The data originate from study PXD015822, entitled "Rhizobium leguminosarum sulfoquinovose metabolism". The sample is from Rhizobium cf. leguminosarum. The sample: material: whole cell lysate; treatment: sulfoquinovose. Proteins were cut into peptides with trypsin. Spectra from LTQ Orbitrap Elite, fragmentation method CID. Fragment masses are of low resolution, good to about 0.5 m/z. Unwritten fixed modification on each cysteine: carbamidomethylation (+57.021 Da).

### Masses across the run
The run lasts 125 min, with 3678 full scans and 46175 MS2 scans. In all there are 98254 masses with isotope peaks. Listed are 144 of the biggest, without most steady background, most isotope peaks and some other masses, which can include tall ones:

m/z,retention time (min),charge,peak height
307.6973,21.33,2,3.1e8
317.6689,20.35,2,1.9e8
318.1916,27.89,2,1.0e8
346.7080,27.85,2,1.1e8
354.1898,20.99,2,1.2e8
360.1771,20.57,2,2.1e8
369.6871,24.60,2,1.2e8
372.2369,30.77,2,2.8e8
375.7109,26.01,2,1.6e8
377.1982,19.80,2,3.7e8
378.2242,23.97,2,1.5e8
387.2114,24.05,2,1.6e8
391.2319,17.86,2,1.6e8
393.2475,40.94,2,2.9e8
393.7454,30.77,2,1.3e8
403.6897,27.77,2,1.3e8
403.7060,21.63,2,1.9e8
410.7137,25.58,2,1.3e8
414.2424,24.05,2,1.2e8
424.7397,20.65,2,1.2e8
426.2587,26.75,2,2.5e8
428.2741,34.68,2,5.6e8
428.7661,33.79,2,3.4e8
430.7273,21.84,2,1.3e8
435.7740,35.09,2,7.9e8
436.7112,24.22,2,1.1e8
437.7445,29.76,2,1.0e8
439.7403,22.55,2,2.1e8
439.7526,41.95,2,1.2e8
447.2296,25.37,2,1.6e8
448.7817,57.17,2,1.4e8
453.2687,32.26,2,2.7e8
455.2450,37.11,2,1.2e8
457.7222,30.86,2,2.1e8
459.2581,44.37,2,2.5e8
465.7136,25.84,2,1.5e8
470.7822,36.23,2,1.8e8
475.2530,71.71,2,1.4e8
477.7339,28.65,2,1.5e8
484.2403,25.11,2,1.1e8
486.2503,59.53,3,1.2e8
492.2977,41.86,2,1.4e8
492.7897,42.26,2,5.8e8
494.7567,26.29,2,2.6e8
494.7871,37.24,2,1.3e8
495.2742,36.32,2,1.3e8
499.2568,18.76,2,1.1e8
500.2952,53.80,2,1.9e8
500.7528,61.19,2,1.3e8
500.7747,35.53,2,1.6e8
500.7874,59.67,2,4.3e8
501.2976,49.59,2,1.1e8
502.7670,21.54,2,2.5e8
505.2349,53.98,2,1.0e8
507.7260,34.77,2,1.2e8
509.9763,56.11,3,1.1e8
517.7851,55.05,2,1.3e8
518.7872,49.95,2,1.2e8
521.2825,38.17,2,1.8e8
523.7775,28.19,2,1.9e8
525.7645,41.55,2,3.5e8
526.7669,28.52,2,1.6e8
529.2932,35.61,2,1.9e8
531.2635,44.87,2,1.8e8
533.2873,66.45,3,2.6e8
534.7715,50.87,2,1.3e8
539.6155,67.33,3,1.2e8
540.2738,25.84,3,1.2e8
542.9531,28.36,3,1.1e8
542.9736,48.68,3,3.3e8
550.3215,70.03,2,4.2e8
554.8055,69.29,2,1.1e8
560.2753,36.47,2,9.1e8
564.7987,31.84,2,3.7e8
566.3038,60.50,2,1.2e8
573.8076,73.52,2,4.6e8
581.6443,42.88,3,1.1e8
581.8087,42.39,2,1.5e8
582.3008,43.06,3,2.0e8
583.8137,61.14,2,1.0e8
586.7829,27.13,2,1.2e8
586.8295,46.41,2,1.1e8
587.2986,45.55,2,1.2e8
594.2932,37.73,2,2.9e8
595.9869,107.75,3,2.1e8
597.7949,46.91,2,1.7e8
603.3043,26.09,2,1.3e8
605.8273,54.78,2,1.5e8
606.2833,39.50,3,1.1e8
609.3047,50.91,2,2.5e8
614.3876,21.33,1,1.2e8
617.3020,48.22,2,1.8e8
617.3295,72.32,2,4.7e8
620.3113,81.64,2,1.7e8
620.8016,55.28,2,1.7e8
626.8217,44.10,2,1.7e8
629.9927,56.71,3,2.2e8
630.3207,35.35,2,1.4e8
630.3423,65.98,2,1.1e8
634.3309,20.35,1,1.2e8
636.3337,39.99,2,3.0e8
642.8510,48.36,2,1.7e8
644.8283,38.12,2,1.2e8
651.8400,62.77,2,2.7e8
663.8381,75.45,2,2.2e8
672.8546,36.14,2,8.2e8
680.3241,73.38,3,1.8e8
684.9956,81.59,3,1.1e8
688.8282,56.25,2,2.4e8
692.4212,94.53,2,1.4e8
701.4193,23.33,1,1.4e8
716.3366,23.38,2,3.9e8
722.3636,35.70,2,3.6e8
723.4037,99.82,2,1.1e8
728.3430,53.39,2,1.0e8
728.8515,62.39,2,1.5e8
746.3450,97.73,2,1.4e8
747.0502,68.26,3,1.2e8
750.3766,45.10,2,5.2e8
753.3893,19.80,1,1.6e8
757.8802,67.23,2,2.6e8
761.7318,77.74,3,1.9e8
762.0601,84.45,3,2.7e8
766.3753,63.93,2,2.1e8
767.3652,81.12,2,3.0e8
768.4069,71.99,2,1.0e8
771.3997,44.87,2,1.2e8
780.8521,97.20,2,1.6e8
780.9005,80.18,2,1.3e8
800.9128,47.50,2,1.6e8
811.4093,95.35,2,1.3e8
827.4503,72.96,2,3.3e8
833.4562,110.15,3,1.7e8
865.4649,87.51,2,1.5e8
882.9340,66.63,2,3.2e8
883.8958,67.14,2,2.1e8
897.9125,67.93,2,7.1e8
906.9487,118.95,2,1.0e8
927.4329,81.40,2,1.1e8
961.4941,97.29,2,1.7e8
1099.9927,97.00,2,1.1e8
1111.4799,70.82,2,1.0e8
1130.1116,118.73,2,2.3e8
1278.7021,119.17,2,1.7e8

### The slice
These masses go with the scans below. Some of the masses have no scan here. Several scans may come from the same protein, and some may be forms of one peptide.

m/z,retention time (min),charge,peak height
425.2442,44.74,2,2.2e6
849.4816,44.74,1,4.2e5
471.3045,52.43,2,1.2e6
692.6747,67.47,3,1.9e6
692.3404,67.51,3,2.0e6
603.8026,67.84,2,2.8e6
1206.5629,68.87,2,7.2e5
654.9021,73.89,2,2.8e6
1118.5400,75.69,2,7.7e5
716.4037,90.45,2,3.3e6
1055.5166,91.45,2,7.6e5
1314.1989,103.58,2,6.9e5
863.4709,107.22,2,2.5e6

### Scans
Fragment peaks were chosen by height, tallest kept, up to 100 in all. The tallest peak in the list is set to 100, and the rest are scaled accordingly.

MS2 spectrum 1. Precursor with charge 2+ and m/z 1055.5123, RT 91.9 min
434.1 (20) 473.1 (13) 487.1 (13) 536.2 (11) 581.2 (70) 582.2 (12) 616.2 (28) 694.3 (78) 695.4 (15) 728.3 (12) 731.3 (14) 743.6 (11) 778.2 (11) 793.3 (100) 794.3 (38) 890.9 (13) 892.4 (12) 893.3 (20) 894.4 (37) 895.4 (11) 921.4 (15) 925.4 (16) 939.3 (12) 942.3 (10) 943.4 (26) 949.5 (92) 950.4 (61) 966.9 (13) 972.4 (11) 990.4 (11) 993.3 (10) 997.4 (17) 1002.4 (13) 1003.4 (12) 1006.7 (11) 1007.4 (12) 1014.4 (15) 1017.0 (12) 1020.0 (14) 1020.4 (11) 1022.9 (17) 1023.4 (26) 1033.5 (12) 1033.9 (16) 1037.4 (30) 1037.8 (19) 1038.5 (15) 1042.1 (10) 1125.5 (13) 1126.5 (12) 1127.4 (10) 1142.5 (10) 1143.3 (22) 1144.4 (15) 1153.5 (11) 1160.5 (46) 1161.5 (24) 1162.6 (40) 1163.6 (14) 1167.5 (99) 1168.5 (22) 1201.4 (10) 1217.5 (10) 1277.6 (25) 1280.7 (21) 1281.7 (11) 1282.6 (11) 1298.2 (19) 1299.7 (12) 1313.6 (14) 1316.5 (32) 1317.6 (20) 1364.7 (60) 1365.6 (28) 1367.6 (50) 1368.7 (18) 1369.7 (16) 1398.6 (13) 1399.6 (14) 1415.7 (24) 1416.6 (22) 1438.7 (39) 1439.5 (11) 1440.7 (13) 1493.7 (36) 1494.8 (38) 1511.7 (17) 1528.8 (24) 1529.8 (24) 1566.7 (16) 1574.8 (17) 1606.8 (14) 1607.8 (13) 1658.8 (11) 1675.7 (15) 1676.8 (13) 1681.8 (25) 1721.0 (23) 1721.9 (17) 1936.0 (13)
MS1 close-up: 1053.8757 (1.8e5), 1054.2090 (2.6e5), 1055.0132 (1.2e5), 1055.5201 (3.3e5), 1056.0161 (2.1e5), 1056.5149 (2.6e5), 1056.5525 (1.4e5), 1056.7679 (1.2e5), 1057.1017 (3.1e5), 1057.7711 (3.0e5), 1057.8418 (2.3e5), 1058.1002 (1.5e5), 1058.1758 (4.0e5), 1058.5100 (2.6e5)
Suggested sequence: APLFDQASICIYDEAQLR
Certainty: near certain
Source protein: LysR family transcriptional regulator (HLI17_09825, A0A7Y2R3D0, Rhizobium laguerreae)
Assignments:
1167.5	y9
1367.6	y11
1438.7	y12
1494.8	b13
894.4	y7
616.2	y5
943.4	b9
1681.8	y14
1168.5	y9 iso1
1280.7	y10
1368.7	y11 iso1
925.4	b9-H2O
1566.7	y13
1606.8	b14-NH3
1020.0	y17(2+)
731.3	y6
1936.0	b17
1607.8	b14-NH3 iso1
487.1	y4
1007.4	y8
1281.7	y10 iso1
743.6	b7
895.4	y7 iso1
1439.5	y12 iso1

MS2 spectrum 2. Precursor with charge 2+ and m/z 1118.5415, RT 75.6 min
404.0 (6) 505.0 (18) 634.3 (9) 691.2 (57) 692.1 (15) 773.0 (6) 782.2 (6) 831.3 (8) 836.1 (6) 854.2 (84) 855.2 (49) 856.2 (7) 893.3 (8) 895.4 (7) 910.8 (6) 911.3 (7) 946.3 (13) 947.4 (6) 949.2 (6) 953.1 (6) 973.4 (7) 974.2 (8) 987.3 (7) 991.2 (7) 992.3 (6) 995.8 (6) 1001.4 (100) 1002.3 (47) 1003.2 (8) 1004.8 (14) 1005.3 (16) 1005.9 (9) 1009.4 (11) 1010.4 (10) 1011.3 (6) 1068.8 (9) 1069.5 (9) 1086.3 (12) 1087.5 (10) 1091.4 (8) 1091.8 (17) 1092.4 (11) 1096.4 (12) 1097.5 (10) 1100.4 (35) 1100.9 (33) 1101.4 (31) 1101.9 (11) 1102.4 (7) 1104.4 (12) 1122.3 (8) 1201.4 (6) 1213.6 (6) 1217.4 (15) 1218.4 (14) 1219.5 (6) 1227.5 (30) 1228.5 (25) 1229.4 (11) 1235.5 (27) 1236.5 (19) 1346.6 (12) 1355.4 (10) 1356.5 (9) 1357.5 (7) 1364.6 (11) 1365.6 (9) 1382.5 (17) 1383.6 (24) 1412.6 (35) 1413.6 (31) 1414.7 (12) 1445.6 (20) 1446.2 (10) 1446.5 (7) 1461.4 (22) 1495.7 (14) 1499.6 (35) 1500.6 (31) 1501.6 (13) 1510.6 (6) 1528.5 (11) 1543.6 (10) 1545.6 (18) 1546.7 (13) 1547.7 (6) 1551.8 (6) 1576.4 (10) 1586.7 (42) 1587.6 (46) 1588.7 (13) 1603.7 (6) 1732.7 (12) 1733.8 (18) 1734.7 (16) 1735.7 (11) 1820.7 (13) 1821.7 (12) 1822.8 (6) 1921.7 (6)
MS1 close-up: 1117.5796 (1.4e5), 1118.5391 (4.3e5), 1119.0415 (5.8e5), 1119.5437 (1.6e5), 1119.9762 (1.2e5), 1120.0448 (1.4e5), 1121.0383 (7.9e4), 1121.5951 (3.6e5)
Suggested sequence: VQSTSFSSGQILFYGETAEGK
Certainty: near certain
Source protein: Fimbrial protein (HLI17_20495, A0A7Y2R752, Rhizobium laguerreae)
Assignments:
1001.4	y9
854.2	y8
691.2	y7
855.2	y8 iso1
1002.3	y9 iso1
1587.6	y15 iso1
1586.7	y15
1412.6	y13
1499.6	y14
1500.6	y14 iso1
1413.6	y13 iso1
1227.5	y11
1235.5	b12
1228.5	y11 iso1
1236.5	b12 iso1
1733.8	y16
505.0	y5
1545.6	b14
1382.5	b13
1734.7	y16 iso1
692.1	y7 iso1
1217.4	b12-H2O
1004.8	y19(2+)
1820.7	y17
1546.7	b14 iso1
1104.4	b11-H2O
1821.7	y17 iso1
1528.5	b14-NH3
1009.4	b10
1364.6	b13-H2O
1068.8	y20(2+)
634.3	y6
1122.3	b11
991.2	b10-H2O
911.3	y17(2+)
404.0	y4
1921.7	y18

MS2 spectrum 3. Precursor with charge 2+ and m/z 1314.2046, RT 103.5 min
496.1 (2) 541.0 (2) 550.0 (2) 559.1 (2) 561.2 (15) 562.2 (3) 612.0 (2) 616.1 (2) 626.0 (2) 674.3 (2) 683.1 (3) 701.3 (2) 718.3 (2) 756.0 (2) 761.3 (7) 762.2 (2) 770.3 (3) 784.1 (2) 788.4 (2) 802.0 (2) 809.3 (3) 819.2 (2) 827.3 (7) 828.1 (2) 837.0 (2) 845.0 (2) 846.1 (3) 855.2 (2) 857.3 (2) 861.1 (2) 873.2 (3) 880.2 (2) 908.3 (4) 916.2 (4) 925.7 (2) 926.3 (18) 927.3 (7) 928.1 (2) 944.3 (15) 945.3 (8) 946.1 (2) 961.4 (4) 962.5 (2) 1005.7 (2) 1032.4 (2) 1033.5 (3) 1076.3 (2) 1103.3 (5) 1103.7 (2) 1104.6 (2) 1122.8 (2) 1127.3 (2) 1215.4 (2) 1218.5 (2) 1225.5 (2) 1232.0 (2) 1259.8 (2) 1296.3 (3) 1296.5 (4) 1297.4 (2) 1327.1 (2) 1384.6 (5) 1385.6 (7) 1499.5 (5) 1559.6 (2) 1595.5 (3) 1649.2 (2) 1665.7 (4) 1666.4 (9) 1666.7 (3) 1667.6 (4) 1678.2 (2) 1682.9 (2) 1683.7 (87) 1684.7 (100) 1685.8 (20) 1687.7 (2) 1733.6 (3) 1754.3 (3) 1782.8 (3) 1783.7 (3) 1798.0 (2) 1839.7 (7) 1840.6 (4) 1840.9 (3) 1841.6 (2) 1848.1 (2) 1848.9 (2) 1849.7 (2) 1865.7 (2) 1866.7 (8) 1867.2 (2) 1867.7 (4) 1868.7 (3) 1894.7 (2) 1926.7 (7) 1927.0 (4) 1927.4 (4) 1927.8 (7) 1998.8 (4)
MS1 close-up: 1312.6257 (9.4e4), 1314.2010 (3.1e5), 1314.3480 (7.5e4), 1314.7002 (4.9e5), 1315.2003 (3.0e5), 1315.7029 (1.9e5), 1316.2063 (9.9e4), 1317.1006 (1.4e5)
Suggested sequence: ETASAVAASGVPSDAPLAATVSLPLGFK
Certainty: very likely
Source protein: Fimbrial protein (HLI17_20495, A0A7Y2R752, Rhizobium laguerreae)
Assignments:
1684.7	y17 iso1
1683.7	y17
926.3	b11-H2O
561.2	y5
944.3	b11
1866.7	b21
945.3	b11 iso1
827.3	b10-H2O
761.3	y7
1384.6	y14
961.4	y9
1665.7	y17-H2O
916.2	a11
1927.0	y20
683.1	b8-H2O
1595.5	b18
562.2	y5 iso1
770.3	b9-H2O
1782.8	y18
1783.7	y18 iso1
1225.5	b14-H2O
1032.4	y10
559.1	b6
828.1	b10-H2O iso1
962.5	y9 iso1
762.2	y7 iso1

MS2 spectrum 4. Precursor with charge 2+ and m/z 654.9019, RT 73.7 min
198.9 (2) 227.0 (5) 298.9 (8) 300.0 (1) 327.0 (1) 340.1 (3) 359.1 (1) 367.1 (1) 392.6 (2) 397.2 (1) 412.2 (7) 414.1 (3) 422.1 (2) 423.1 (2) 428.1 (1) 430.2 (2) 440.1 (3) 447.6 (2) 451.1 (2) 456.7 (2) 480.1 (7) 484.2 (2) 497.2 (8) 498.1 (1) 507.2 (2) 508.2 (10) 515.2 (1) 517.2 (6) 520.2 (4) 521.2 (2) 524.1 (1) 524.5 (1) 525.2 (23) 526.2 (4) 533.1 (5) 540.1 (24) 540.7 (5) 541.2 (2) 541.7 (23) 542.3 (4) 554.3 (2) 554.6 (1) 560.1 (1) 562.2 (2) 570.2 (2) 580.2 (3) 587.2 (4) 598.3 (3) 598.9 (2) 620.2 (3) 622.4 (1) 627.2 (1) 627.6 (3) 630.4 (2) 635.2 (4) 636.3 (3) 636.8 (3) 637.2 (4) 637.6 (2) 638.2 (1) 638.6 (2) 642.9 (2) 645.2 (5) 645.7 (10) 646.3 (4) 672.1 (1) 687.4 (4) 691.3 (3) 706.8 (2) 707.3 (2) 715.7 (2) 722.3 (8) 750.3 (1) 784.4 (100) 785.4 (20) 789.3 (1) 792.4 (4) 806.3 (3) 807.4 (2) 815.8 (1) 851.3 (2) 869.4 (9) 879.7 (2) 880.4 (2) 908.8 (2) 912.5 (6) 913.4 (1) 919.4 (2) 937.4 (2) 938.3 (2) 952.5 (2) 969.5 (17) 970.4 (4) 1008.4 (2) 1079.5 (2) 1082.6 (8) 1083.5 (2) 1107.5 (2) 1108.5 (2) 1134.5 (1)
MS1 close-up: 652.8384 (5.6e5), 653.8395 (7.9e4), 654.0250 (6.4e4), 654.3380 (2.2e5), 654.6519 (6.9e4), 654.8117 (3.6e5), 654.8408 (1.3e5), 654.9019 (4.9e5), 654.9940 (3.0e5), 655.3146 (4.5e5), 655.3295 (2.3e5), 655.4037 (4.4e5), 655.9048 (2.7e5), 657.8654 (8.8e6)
Suggested sequence: LLLGQPGLSAALR
Certainty: near certain
Source protein: LysR family transcriptional regulator (HLI17_09825, A0A7Y2R3D0, Rhizobium laguerreae)
Assignments:
784.4	y8
525.2	b5
541.7	y11(2+)
785.4	y8 iso1
969.5	y10
508.2	b5-NH3
645.7	prec-H2O(2+)
497.2	a5
1082.6	y11
412.2	y4-H2O
912.5	y9
517.2	y5
227.0	b2
792.4	b8
687.4	y7
970.4	y10 iso1
526.2	b5 iso1
340.1	b3
598.3	y12(2+)
630.4	y6
507.2	b5-H2O
1083.5	y11 iso1
913.4	y9 iso1

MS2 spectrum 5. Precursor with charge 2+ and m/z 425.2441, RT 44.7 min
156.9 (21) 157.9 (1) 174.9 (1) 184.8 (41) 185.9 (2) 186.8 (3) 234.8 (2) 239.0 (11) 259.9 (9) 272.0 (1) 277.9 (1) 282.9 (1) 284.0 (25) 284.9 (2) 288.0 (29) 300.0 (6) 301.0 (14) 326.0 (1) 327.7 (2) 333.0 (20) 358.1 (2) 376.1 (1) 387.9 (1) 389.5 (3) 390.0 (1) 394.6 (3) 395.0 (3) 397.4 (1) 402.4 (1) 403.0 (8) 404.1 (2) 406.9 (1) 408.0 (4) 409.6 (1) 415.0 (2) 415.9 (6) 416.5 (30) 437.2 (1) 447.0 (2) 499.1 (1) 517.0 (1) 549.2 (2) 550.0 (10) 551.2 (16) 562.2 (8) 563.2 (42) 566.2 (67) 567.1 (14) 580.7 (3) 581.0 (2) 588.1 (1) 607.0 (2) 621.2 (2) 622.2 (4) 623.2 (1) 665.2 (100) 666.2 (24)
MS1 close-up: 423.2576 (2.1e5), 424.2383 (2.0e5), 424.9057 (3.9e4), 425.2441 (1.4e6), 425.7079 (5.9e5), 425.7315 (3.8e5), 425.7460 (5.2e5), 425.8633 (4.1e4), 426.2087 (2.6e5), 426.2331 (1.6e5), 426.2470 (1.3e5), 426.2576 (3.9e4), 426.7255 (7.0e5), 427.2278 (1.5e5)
Suggested sequence: ALVYDLR
Certainty: very likely
Source protein: Fimbrial protein (HLI17_20495, A0A7Y2R752, Rhizobium laguerreae)
Assignments:
665.2	y5
566.2	y4
184.8	b2
416.5	prec-H2O(2+)
288.0	y2
284.0	b3
666.2	y5 iso1
156.9	y1-H2O or a2
333.0	y5(2+)
567.1	y4 iso1
562.2	b5
403.0	y3
389.5	y6(2+)
447.0	b4
404.1	y3 iso1

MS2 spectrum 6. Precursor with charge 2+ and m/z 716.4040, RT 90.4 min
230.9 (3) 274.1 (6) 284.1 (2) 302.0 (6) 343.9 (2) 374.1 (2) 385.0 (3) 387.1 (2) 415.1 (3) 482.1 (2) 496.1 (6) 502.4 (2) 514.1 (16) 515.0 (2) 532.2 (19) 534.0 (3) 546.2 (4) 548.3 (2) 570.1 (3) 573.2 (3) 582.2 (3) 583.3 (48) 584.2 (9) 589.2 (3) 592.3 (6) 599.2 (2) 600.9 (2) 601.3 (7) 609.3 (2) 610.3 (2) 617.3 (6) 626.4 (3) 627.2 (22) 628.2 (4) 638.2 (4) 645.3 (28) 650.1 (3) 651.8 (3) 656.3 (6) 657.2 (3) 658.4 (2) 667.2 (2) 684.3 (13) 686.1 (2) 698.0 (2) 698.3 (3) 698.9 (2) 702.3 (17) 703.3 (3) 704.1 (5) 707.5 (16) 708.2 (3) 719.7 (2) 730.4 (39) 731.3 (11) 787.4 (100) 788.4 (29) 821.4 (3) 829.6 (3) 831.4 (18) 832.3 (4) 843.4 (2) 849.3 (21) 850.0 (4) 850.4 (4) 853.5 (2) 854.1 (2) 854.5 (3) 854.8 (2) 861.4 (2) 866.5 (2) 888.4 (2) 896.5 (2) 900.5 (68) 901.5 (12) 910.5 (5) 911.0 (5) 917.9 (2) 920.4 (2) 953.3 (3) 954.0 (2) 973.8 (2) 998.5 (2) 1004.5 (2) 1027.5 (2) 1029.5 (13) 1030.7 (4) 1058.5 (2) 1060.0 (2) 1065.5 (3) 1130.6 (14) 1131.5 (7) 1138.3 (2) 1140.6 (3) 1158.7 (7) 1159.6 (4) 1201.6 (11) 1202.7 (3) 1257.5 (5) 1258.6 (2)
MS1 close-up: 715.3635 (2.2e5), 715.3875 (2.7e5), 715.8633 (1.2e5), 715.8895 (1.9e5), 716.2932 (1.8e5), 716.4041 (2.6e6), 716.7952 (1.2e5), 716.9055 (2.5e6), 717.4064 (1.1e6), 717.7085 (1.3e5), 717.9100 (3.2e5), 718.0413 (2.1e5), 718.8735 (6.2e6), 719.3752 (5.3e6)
Suggested sequence: unidentified

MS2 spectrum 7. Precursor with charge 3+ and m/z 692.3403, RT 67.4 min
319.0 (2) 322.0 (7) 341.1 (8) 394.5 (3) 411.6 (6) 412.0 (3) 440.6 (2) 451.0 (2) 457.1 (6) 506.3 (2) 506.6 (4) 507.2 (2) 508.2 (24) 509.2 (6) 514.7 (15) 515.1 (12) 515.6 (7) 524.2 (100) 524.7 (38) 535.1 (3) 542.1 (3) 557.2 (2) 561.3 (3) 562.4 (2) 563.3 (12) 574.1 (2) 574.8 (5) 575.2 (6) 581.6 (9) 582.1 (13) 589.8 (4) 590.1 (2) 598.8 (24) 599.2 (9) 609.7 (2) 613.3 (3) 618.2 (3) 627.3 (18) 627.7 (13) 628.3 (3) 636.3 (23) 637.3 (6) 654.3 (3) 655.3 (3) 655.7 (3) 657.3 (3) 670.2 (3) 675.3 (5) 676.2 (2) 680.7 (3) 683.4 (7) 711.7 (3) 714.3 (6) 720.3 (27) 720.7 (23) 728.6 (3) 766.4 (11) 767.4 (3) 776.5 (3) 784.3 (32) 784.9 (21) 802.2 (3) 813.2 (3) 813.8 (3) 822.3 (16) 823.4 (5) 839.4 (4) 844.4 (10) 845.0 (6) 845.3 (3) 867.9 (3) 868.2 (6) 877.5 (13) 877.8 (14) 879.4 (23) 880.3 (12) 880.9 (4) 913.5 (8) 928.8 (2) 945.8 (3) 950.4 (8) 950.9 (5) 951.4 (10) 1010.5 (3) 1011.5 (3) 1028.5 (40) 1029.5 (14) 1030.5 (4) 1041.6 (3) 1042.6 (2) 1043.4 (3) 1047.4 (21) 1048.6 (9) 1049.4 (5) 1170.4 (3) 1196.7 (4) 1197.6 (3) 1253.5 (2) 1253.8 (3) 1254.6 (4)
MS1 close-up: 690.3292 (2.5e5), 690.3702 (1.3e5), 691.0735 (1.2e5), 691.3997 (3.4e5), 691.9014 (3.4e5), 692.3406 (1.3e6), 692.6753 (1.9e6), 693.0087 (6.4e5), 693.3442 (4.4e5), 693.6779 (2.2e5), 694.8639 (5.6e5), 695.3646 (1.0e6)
Suggested sequence: AIRPQAEFDPAGWQGEFR
Certainty: near certain
Source protein: LysR family transcriptional regulator (HLI17_09825, A0A7Y2R3D0, Rhizobium laguerreae)
Assignments:
524.2	y9(2+)
1028.5	b9
784.3	b14(2+)
508.2	y4
598.8	b11(2+)
879.4	y7
720.7	b13(2+)
636.3	y5
1047.4	y9
627.3	b12(2+)
822.3	y6
514.7	b9(2+)
877.8	b16(2+)
1029.5	b9 iso1
582.1	y10(2+)
880.3	y7 iso1
563.3	b10(2+)
766.4	b7
951.4	b17(2+)
1048.6	y9 iso1
950.4	y8
913.5	b8
509.2	y4 iso1
823.4	y6 iso1
655.3	y11(2+)
767.4	b7 iso1
867.9	y15(2+)
1253.5	b12

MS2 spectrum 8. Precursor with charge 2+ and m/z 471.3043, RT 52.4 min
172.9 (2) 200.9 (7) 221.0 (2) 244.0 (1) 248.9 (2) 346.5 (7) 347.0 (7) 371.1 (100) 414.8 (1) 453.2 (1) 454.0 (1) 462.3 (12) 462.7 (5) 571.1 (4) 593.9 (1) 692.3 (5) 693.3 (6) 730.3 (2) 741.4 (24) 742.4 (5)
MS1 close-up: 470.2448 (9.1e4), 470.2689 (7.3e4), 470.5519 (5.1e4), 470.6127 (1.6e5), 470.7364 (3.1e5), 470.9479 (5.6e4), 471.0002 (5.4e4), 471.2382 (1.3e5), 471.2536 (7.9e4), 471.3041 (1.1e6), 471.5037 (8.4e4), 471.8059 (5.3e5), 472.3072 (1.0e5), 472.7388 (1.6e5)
Suggested sequence: no confident match

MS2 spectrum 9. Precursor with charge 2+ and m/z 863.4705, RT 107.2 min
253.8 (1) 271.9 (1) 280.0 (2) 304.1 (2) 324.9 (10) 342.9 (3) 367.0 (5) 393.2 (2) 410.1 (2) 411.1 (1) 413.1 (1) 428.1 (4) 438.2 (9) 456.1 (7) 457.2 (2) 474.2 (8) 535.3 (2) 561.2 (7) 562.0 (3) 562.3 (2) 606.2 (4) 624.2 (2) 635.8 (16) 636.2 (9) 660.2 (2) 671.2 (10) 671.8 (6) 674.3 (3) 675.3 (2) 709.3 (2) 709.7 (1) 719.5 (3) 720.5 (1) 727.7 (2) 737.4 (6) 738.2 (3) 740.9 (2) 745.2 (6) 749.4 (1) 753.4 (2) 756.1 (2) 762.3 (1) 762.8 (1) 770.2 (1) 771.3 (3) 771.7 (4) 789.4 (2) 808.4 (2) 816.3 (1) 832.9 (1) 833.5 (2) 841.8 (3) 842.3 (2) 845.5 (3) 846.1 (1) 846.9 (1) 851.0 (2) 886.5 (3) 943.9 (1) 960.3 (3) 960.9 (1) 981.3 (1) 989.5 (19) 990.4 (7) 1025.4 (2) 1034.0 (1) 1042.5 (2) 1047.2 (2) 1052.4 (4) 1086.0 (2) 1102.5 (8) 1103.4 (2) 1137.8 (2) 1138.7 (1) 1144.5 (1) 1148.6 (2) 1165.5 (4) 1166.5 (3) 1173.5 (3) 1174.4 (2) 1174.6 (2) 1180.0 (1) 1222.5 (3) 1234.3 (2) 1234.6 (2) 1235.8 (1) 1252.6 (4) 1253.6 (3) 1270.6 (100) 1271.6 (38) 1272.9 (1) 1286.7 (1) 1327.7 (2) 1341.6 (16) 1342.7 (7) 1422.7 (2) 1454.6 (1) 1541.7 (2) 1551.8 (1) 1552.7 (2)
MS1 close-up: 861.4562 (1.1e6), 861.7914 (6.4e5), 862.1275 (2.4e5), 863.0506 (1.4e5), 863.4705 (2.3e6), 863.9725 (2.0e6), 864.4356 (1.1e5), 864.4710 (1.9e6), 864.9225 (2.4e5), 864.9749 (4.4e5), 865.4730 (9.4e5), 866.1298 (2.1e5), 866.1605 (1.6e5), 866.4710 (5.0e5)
Suggested sequence: ALSIAPAIEDALSGIER
Certainty: near certain
Source protein: LysR family transcriptional regulator (HLI17_09825, A0A7Y2R3D0, Rhizobium laguerreae)
Assignments:
1270.6	y12
1271.6	y12 iso1
989.5	y9
1341.6	y13
635.8	y12(2+)
671.2	y13(2+)
438.2	b5-H2O
1102.5	y10
474.2	y4
561.2	y5
990.4	y9 iso1
1342.7	y13 iso1
737.4	b8
745.2	y7
367.0	b4-H2O
606.2	b7-H2O
428.1	a5
1165.5	b12
1052.4	b11
674.3	y6
771.3	y15(2+)
1173.5	y11
1166.5	b12 iso1
562.0	y5 iso1
1541.7	y15
727.7	y14(2+)
1174.4	y11 iso1
1422.7	b15
624.2	b7
1103.4	y10 iso1

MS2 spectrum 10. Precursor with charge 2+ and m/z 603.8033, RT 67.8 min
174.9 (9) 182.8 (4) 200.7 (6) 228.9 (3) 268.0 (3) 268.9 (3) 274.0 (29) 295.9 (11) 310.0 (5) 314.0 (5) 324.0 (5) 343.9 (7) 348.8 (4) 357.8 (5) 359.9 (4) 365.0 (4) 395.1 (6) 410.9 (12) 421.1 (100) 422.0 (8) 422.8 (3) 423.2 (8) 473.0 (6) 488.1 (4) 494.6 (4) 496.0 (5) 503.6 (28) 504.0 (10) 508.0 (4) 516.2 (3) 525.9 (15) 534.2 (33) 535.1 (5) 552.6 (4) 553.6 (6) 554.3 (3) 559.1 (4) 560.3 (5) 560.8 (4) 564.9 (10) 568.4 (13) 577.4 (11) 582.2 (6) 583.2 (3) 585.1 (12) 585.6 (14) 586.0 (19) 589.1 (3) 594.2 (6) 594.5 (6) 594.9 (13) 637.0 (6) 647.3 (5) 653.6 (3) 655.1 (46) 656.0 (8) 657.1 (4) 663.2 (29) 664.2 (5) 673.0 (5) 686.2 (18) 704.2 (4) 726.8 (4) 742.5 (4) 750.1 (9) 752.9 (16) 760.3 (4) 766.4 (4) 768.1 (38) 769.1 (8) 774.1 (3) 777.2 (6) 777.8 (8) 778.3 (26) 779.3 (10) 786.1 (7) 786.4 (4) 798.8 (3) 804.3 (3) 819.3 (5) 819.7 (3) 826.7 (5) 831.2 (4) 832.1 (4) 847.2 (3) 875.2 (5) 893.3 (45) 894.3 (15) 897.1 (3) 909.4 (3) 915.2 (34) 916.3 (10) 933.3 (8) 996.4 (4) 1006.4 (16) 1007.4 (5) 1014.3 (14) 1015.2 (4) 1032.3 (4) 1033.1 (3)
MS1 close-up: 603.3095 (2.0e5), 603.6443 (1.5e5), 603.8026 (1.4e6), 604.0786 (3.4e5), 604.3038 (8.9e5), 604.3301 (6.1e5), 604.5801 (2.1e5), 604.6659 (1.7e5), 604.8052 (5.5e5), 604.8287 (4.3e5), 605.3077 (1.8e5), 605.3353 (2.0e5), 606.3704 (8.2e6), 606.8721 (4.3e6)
Suggested sequence: EALDDELFVR
Certainty: near certain
Source protein: LysR family transcriptional regulator (HLI17_09825, A0A7Y2R3D0, Rhizobium laguerreae)
Assignments:
421.1	y3
655.1	b6-H2O
893.3	y7
768.1	b7-H2O
915.2	b8-H2O
534.2	y4
663.2	y5
274.0	y2
503.6	y8(2+)
778.3	y6
1006.4	y8
894.3	y7 iso1
1014.3	b9-H2O
594.9	prec-H2O(2+)
916.3	b8-H2O iso1
779.3	y6 iso1
174.9	y1
422.0	y3 iso1
769.1	b7-H2O iso1
933.3	b8
656.0	b6-H2O iso1
535.1	y4 iso1
1007.4	y8 iso1
314.0	b3
664.2	y5 iso1
1015.2	b9-H2O iso1
760.3	y6-H2O
1032.3	b9

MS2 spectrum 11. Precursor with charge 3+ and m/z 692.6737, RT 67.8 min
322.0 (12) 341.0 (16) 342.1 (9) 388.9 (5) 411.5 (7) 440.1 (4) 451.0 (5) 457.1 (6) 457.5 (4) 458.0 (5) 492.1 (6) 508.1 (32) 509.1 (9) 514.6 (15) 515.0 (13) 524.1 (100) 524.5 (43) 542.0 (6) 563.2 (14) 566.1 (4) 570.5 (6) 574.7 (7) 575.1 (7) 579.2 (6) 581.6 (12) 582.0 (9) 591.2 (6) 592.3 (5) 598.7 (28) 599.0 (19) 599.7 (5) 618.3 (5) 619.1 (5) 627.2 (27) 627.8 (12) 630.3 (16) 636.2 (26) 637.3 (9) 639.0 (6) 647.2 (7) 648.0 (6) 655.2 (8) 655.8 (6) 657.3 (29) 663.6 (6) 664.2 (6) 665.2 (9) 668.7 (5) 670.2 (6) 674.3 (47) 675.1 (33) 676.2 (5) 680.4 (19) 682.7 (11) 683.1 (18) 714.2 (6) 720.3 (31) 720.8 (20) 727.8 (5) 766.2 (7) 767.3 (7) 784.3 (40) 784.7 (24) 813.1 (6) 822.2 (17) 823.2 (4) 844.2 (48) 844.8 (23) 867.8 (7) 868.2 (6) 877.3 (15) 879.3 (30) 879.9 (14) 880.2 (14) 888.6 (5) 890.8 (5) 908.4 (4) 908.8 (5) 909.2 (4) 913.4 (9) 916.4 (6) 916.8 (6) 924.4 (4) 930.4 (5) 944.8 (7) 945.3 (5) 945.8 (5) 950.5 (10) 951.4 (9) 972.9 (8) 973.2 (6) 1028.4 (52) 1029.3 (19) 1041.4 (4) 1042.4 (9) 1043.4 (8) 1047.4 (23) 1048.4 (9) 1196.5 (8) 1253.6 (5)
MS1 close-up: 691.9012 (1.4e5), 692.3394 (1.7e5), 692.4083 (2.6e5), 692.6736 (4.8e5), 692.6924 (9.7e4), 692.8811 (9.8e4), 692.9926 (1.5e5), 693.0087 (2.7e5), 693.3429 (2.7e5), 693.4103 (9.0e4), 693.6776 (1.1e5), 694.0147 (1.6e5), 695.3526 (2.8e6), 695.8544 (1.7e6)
Suggested sequence: AIRPQAEFDPAGWQGEFR as its M+1 isotope
Certainty: near certain
Source protein: LysR family transcriptional regulator (HLI17_09825, A0A7Y2R3D0, Rhizobium laguerreae)
Assignments:
524.1	y9(2+)
1028.4	b9
784.3	b14(2+)
508.1	y4
879.3	y7
598.7	b11(2+)
627.2	b12(2+)
636.2	y5
1047.4	y9
720.8	b13(2+)
1029.3	b9 iso1
822.2	y6
341.0	b3
877.3	b16(2+)
514.6	b9(2+)
563.2	b10(2+)
581.6	y10(2+)
322.0	y2
950.5	y8
509.1	y4 iso1
1048.4	y9 iso1
913.4	b8
655.2	y11(2+)
1196.5	b11
867.8	y15(2+)
457.1	b8(2+)
1253.6	b12
823.2	y6 iso1

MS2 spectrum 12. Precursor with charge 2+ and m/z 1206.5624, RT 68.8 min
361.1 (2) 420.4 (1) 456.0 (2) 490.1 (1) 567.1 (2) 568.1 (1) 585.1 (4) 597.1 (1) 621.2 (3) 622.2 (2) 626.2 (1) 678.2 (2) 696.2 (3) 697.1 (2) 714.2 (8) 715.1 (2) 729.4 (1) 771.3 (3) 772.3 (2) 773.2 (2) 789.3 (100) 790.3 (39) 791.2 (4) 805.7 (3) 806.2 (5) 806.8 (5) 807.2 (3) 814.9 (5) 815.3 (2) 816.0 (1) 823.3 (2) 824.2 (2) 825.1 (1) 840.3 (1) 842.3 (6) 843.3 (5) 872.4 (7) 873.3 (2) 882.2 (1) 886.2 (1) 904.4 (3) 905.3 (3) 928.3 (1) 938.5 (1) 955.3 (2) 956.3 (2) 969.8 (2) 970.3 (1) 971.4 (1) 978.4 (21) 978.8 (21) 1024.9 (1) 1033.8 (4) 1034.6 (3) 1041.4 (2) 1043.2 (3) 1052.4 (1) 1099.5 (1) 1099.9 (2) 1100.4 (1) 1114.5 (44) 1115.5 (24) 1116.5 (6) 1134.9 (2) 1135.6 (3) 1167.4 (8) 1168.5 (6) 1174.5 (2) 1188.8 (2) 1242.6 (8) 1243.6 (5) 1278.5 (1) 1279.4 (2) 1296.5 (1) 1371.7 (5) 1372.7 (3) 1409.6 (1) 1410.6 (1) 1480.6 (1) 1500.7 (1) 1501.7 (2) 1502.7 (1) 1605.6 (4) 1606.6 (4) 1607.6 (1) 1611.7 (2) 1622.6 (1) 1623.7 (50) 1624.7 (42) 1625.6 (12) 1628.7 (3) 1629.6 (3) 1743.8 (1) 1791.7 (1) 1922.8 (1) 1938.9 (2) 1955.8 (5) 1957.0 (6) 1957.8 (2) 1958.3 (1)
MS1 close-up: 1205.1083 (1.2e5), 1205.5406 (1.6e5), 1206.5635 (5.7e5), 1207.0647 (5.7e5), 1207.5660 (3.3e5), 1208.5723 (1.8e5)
Suggested sequence: [Acetyl]-TAIEPDDQEEKPLDPAMESVR
Certainty: near certain
Source protein: Fimbrial protein (HLI17_20495, A0A7Y2R752, Rhizobium laguerreae)
Assignments:
789.3	y7
1623.7	b14
1114.5	y10
1624.7	b14 iso1
790.3	y7 iso1
1115.5	y10 iso1
978.8	y17(2+)
1242.6	y11
872.4	y15(2+)
1957.0	y17 iso1
1243.6	y11 iso1
1955.8	y17
814.9	y14(2+)
1371.7	y12
1606.6	b14-NH3
1605.6	b14-H2O
904.4	y8
1043.2	y18(2+)
621.2	y5
1629.6	y14 iso1
1372.7	y12 iso1
771.3	y7-H2O
1628.7	y14
1041.4	b9
1134.9	y20(2+)
622.2	y5 iso1
1607.6	b14-NH3 iso1

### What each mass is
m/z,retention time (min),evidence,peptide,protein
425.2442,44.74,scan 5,ALVYDLR,Fimbrial protein (A0A7Y2R752)
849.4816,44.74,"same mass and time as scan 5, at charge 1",ALVYDLR,Fimbrial protein (A0A7Y2R752)
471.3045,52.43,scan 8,unassigned,-
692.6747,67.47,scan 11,AIRPQAEFDPAGWQGEFR as its M+1 isotope,LysR family transcriptional regulator (A0A7Y2R3D0)
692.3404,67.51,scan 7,AIRPQAEFDPAGWQGEFR,LysR family transcriptional regulator (A0A7Y2R3D0)
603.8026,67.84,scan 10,EALDDELFVR,LysR family transcriptional regulator (A0A7Y2R3D0)
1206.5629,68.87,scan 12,[Acetyl]-TAIEPDDQEEKPLDPAMESVR,Fimbrial protein (A0A7Y2R752)
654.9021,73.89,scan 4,LLLGQPGLSAALR,LysR family transcriptional regulator (A0A7Y2R3D0)
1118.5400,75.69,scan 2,VQSTSFSSGQILFYGETAEGK,Fimbrial protein (A0A7Y2R752)
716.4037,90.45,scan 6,unassigned,-
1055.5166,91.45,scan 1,APLFDQASICIYDEAQLR,LysR family transcriptional regulator (A0A7Y2R3D0)
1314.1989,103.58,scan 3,ETASAVAASGVPSDAPLAATVSLPLGFK,Fimbrial protein (A0A7Y2R752)
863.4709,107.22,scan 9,ALSIAPAIEDALSGIER,LysR family transcriptional regulator (A0A7Y2R3D0)

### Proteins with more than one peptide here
- Scans 1, 4, 7, 9, 10 and 11: 5 peptides of LysR family transcriptional regulator (HLI17_09825, A0A7Y2R3D0, Rhizobium laguerreae). These scans cover residues 34-46, 50-59, 70-104 and 168-185 of its 320 residues.
- Scans 2, 3, 5 and 12: 4 peptides of Fimbrial protein (HLI17_20495, A0A7Y2R752, Rhizobium laguerreae). These scans cover residues 2-22, 58-106 and 109-115 of its 128 residues.